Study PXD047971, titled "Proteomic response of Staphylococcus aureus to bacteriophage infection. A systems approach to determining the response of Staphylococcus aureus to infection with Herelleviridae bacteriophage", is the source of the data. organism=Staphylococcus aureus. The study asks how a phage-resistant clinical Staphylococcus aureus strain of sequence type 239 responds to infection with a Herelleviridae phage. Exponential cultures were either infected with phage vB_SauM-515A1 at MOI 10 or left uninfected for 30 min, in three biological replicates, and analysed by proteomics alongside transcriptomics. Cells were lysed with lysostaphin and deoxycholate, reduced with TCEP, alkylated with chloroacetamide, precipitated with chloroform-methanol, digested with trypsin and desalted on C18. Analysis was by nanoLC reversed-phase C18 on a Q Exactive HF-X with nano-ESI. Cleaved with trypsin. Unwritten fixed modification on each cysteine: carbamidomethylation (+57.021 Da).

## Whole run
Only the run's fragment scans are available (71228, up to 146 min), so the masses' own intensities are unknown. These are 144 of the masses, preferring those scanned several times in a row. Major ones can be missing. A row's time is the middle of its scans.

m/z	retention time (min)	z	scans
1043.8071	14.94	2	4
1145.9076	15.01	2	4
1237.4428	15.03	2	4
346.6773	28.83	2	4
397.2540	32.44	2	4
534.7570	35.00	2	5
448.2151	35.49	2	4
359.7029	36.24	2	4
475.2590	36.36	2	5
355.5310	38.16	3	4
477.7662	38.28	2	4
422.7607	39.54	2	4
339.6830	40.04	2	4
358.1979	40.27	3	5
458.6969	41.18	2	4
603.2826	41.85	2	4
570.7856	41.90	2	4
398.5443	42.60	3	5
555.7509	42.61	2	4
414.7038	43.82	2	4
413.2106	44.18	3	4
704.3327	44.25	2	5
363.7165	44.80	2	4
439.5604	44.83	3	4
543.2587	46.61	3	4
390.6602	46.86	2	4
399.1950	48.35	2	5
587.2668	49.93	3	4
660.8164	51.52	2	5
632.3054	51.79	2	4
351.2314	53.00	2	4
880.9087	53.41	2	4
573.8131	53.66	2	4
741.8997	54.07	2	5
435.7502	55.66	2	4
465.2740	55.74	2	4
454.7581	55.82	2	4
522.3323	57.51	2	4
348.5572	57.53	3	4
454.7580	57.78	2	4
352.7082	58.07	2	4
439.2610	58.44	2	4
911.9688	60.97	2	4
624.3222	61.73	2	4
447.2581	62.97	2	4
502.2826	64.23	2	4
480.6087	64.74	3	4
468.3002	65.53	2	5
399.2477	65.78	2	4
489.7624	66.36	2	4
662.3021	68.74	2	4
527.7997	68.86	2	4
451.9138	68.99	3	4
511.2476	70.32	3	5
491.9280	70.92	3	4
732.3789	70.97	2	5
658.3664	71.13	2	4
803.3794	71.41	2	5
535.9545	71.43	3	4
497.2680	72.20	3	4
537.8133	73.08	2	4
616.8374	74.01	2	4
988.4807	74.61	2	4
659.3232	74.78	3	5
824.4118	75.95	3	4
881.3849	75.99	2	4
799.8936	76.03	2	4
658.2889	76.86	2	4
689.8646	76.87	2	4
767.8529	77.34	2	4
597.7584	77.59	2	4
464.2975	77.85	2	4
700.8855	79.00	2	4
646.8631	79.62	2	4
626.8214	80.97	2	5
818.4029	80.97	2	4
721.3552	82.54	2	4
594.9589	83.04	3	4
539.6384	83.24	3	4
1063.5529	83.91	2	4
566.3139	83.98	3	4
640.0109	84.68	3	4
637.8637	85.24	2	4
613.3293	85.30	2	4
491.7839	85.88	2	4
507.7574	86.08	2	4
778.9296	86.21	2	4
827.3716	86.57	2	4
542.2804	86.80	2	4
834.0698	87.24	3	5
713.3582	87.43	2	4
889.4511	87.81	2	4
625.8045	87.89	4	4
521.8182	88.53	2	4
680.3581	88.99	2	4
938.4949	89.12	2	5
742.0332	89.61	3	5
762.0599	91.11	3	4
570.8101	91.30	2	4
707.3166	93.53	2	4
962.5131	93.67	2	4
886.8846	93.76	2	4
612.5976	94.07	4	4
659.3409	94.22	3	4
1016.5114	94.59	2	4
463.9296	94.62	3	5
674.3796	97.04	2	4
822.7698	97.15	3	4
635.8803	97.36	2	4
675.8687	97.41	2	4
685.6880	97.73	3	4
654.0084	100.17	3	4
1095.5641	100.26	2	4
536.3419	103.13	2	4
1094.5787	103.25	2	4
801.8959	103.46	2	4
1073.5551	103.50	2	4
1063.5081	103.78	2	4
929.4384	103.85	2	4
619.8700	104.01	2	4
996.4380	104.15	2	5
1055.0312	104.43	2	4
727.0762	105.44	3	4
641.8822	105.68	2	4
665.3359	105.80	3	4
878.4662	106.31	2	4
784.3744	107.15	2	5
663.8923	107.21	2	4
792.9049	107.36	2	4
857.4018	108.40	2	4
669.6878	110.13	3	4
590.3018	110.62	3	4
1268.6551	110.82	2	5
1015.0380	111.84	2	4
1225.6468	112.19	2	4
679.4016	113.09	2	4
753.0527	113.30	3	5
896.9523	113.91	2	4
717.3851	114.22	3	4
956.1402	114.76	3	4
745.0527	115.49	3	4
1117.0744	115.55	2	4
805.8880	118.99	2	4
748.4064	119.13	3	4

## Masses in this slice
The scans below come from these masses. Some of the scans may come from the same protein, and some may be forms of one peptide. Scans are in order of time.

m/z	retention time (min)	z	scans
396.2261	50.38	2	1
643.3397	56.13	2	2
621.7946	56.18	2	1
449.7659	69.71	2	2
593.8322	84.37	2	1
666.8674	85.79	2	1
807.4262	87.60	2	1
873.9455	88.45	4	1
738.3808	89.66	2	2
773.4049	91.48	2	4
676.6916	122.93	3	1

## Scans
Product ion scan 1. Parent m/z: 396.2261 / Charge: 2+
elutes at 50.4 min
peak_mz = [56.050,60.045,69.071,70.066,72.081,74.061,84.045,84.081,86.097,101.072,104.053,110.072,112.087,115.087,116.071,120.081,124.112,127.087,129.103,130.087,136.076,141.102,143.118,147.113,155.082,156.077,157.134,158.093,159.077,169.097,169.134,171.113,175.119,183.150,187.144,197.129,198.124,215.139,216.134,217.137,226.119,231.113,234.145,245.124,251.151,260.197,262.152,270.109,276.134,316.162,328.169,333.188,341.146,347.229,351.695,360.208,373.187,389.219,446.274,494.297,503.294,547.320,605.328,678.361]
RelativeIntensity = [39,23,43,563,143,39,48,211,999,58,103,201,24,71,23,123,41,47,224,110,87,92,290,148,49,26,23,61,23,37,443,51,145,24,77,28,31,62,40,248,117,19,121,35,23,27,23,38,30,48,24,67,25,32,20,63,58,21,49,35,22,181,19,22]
ID: IMTLASR
Probability: 95%
Fragment annotation: 175.119 y1, 262.152 y2, 333.188 y3, 446.274 y4, 547.320 y5, 678.361 y6, 158.093 y1-NH3, 245.124 y2-NH3, 316.162 y3-NH3, 328.169 b3-H2O, 217.137 a2, 60.045 immonium S, 74.061 immonium T, 86.097 immonium L/I, 104.053 immonium M, 112.087 immonium R-NH3

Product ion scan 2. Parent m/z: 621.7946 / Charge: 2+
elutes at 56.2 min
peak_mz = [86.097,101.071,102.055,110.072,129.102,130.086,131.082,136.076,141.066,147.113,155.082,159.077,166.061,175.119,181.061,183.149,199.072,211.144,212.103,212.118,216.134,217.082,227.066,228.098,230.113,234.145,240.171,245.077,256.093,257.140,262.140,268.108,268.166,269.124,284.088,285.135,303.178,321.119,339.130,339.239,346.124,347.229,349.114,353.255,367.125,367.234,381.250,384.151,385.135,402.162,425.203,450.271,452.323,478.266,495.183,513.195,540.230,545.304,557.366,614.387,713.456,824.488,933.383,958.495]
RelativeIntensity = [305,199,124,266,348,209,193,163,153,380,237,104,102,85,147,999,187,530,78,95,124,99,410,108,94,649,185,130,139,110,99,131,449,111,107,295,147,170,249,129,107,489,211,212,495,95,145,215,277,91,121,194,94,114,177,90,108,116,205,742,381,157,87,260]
ID: PIVYTEDYDK
Probability: 85%
Other contenders: anything else - 15%
Fragment annotation: 147.113 y1, 262.140 y2, 425.203 y3, 540.230 y4, 933.383 y7, 211.144 b2, 129.102 y1-H2O, 130.086 y1-NH3, 183.149 a2, 346.124 int. TED, 86.097 immonium L/I, 102.055 immonium E, 136.076 immonium Y

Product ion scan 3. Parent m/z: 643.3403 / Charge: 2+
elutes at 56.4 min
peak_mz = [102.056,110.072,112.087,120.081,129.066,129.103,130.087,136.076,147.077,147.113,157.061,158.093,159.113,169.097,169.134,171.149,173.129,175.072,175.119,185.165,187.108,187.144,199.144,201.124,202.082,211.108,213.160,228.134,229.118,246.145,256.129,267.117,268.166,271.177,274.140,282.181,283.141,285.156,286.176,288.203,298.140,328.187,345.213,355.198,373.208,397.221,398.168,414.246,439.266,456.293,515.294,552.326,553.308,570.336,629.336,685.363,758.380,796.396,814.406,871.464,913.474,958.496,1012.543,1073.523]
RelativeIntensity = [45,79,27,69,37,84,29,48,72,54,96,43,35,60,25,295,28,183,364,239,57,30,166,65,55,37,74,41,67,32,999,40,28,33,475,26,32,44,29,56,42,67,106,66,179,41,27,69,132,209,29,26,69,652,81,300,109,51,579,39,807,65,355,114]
ID: LVDSLENTPAAR
Probability: 99%
Fragment annotation: 175.119 y1, 414.246 y4, 515.294 y5, 629.336 y6, 758.380 y7, 871.464 y8, 958.496 y9, 1073.523 y10, 213.160 b2, 328.187 b3, 158.093 y1-NH3, 397.221 y4-NH3, 185.165 a2, 102.056 immonium E, 112.087 immonium R-NH3

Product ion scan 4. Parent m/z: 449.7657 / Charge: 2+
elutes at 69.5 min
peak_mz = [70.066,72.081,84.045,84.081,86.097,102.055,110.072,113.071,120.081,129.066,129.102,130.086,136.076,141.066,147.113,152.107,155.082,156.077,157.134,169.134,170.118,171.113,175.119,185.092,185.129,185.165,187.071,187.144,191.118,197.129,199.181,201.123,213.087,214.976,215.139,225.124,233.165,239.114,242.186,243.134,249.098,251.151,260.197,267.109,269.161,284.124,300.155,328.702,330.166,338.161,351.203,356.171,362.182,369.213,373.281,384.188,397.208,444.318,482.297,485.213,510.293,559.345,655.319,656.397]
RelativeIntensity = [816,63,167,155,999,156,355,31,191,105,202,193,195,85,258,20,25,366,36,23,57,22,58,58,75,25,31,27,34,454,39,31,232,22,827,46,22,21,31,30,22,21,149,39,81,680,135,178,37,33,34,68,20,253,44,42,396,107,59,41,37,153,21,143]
ID: ELPDALIK
Probability: 99%
Fragment annotation: 147.113 y1, 260.197 y2, 373.281 y3, 444.318 y4, 559.345 y5, 656.397 y6, 328.702 y6++, 243.134 b2, 129.102 y1-H2O, 130.086 y1-NH3, 242.186 y2-H2O, 225.124 b2-H2O, 102.055 a1, 215.139 a2, 157.134 int. AL-CO, 185.092 int. PD-CO, 185.129 int. AL, 187.071 int. DA, 213.087 int. PD, 284.124 int. PDA, 300.155 int. DAL, 397.208 int. LPDA, 510.293 int. PDALI, 70.066 immonium P, 84.045 immonium E-H2O, 84.081 immonium K-NH3, 86.097 immonium L/I

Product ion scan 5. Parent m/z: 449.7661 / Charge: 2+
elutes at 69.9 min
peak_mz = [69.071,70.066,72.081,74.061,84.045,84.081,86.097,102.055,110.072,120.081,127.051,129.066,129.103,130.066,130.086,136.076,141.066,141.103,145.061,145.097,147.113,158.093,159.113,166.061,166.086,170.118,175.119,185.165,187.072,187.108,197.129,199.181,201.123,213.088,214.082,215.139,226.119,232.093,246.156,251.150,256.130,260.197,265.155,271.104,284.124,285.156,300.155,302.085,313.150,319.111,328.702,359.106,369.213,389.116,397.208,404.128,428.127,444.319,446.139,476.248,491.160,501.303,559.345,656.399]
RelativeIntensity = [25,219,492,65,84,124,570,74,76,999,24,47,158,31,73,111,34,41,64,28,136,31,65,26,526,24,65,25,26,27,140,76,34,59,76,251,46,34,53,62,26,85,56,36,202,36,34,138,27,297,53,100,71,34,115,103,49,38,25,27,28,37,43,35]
Same precursor as scan 4 and at about the same time. Recurring here: that scan's y1, y2, y4, y5, y6 and y6++.
ID: ELPDALIK
Probability: 98%
Fragment annotation: 147.113 y1, 260.197 y2, 444.319 y4, 559.345 y5, 656.399 y6, 328.702 y6++, 129.103 y1-H2O, 130.086 y1-NH3, 102.055 a1, 215.139 a2, 284.124 int. PDA, 300.155 int. DAL, 397.208 int. LPDA, 70.066 immonium P, 84.045 immonium E-H2O, 84.081 immonium K-NH3, 86.097 immonium L/I

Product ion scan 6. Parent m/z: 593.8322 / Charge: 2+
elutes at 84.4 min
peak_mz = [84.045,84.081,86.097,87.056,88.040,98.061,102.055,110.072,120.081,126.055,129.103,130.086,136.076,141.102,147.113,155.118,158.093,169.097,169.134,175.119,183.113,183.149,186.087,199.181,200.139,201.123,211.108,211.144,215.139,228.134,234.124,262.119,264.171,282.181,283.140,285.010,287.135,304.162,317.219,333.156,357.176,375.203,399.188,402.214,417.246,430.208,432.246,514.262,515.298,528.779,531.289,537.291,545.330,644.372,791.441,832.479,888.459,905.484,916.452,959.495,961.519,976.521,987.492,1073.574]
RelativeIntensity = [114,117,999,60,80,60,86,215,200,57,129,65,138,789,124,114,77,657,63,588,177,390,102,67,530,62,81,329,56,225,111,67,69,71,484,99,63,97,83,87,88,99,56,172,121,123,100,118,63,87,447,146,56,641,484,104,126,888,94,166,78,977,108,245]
ID: LPANFLNLER
Probability: 99%
Fragment annotation: 175.119 y1, 304.162 y2, 417.246 y3, 531.289 y4, 644.372 y5, 791.441 y6, 905.484 y7, 976.521 y8, 1073.574 y9, 537.291 y9++, 211.144 b2, 282.181 b3, 158.093 y1-NH3, 287.135 y2-NH3, 514.262 y4-NH3, 888.459 y7-NH3, 959.495 y8-NH3, 528.779 y9-NH3++, 264.171 b3-H2O, 183.149 a2, 141.102 int. PA-CO, 169.097 int. PA, 186.087 int. AN, 200.139 int. LN-CO, 228.134 int. LN, 234.124 int. NF-CO, 262.119 int. NF, 283.140 int. PAN, 333.156 int. ANF, 357.176 int. NLE, 375.203 int. NFL, 430.208 int. PANF, 84.045 immonium E-H2O, 86.097 immonium L/I, 87.056 immonium N, 102.055 immonium E, 120.081 immonium F

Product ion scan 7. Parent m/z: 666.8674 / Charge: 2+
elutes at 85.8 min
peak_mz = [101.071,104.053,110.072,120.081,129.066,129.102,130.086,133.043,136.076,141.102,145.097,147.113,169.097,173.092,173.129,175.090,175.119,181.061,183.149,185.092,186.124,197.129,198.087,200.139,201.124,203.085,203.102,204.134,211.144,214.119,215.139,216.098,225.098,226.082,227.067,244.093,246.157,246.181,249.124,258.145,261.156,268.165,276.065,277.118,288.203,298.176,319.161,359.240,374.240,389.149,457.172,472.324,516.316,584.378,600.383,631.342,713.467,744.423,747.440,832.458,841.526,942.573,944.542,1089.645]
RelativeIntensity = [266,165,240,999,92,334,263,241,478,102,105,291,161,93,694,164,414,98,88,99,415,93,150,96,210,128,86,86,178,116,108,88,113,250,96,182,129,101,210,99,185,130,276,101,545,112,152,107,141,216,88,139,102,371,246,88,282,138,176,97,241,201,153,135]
ID: QDFTQLQLLAR
Probability: 99%
Fragment annotation: 175.119 y1, 246.157 y2, 359.240 y3, 472.324 y4, 600.383 y5, 713.467 y6, 841.526 y7, 942.573 y8, 1089.645 y9, 244.093 b2, 226.082 b2-H2O, 227.067 b2-NH3, 101.071 a1, 216.098 a2, 120.081 immonium F

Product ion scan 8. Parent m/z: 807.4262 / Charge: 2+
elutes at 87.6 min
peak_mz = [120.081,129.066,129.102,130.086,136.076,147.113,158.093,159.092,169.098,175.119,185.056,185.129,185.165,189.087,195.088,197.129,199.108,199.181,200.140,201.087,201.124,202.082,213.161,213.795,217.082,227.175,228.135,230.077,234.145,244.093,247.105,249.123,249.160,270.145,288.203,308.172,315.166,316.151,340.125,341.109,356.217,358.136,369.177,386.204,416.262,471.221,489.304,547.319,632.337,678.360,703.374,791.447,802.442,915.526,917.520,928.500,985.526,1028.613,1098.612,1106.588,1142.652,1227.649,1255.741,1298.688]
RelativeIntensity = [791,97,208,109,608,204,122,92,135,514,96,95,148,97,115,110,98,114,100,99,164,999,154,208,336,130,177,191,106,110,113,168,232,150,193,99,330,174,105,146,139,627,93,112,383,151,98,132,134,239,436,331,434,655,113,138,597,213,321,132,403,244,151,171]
ID: SNLAELGHIMTLASR isolated at M+1
Probability: 99%
Fragment annotation: 175.119 y1, 547.319 y5, 678.360 y6, 791.447 y7, 928.500 y8, 985.526 y9, 1098.612 y10, 1227.649 y11, 1298.688 y12, 202.082 b2, 315.166 b3, 386.204 b4, 158.093 y1-NH3, 185.056 b2-NH3, 369.177 b4-NH3, 308.172 int. LGH

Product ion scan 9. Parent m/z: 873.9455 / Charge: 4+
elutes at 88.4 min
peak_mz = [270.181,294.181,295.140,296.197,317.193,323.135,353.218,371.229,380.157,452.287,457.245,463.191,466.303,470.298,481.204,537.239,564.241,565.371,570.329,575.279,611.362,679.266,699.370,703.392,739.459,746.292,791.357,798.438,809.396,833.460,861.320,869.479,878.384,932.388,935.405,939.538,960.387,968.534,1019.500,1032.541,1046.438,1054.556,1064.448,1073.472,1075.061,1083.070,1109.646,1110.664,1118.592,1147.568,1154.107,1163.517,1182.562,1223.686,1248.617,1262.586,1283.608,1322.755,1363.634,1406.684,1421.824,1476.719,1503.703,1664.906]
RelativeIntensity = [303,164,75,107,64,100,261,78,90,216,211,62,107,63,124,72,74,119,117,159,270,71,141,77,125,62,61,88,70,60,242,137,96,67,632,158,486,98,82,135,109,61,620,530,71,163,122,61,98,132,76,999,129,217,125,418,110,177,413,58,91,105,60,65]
ID: AMHENYDVLIAAGGDGTLNEVVNGIAEKPNRPK
Probability: 99%
Fragment annotation: 611.362 y5, 739.459 y6, 939.538 y8, 1109.646 y10, 1223.686 y11, 1322.755 y12, 1421.824 y13, 1664.906 y15, 968.534 y18++, 1054.556 y20++, 1083.070 y21++, 1118.592 y22++, 1154.107 y23++, 746.292 b6, 861.320 b7, 960.387 b8, 1073.472 b9, 537.239 b9++, 932.388 a8
Probable second peptide in the scan: EPGGGTTDYAVEIYFK/2 at m/z 873.91, with 294.181 y2, 457.245 y3, 570.329 y4, 699.370 y5, 798.438 y6, 869.479 y7, 1032.541 y8, 1147.568 y9, 1248.617 y10, 1406.684 y12

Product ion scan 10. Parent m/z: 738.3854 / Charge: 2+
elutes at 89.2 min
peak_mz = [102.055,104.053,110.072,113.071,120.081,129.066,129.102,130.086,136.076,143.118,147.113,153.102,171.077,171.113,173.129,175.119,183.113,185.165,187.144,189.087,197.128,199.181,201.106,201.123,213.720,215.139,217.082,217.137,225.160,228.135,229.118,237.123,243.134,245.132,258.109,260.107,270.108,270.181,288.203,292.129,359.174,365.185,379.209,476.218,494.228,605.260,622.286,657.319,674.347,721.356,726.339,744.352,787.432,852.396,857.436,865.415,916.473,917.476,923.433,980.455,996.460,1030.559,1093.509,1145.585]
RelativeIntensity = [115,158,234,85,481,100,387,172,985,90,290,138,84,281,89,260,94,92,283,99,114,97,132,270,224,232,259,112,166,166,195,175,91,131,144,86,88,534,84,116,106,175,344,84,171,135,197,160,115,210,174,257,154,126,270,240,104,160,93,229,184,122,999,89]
ID: LGVIPMGTVNDFGR
Probability: 99%
Fragment annotation: 175.119 y1, 379.209 y3, 865.415 y8, 996.460 y9, 1093.509 y10, 171.113 b2, 270.181 b3, 153.102 b2-H2O, 143.118 a2, 476.218 int. VNDF, 104.053 immonium M, 120.081 immonium F

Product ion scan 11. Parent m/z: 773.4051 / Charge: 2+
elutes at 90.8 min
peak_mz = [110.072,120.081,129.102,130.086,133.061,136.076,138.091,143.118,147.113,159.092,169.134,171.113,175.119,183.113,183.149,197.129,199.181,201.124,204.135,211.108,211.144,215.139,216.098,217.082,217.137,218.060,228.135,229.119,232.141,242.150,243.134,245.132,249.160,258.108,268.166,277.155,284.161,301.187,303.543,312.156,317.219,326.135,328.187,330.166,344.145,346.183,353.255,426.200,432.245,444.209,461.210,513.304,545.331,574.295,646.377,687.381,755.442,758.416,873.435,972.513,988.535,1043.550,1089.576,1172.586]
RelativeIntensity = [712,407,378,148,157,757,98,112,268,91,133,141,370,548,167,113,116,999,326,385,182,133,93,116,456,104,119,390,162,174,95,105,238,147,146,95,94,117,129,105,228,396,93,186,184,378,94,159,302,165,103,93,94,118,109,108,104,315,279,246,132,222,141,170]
ID: not identified
Several fragments fit a peptide of similar m/z: MLQEAVDALIDNGR/2 at m/z 772.89, with 175.119 y1, 232.141 y2, 245.132 b2, 346.183 y3, 461.210 y4, 574.295 y5, 687.381 y6, 758.416 y7, 972.513 y9, 1043.550 y10, 1172.586 y11

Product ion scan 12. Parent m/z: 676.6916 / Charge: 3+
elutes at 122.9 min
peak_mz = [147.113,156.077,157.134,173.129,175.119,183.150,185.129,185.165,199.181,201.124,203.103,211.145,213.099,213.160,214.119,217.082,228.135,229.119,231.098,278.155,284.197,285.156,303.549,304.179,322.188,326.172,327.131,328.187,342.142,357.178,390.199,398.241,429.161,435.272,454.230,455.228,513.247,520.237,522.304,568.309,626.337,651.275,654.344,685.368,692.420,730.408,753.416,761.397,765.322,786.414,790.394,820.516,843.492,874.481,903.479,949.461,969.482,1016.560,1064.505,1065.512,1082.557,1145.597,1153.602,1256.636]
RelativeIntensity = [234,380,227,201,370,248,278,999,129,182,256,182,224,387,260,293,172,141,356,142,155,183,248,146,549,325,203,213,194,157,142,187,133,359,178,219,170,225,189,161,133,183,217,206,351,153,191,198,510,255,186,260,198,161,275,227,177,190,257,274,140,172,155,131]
ID: ALHIPNDIMGALDVIIEGH
Probability: 99%
Fragment annotation: 156.077 y1, 213.099 y2, 342.142 y3, 455.228 y4, 568.309 y5, 185.129 b2, 322.188 b3, 435.272 b4, 761.397 b7, 874.481 b8, 304.179 b3-H2O, 157.134 a2, 327.131 int. PND, 328.187 int. LDV, 357.178 int. GALD

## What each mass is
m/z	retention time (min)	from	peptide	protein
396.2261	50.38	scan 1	IMTLASR	dagK
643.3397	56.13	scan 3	LVDSLENTPAAR	menC
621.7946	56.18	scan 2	PIVYTEDYDK	DUF2529 domain-containing protein (A0AA40JNF2)
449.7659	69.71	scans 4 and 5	ELPDALIK	dagK
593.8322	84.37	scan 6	LPANFLNLER	dagK
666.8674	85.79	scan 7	QDFTQLQLLAR	menC
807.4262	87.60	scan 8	SNLAELGHIMTLASR isolated at M+1	dagK
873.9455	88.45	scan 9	AMHENYDVLIAAGGDGTLNEVVNGIAEKPNRPK	dagK
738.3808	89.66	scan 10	LGVIPMGTVNDFGR	dagK
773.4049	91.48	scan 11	unlabelled	-
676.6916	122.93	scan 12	ALHIPNDIMGALDVIIEGH	dagK

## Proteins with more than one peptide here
- Scans 1, 4, 5, 6, 8, 9, 10 and 12: 7 peptides of Diacylglycerol kinase (dagK, Q99SY8). These scans cover residues 21-28, 54-119, 227-241 and 278-287 of its 315 residues.
- Scans 3 and 7: 2 peptides of o-succinylbenzoate synthase (menC, A0A380E4C3). These scans cover residues 89-100 and 179-189 of its 333 residues.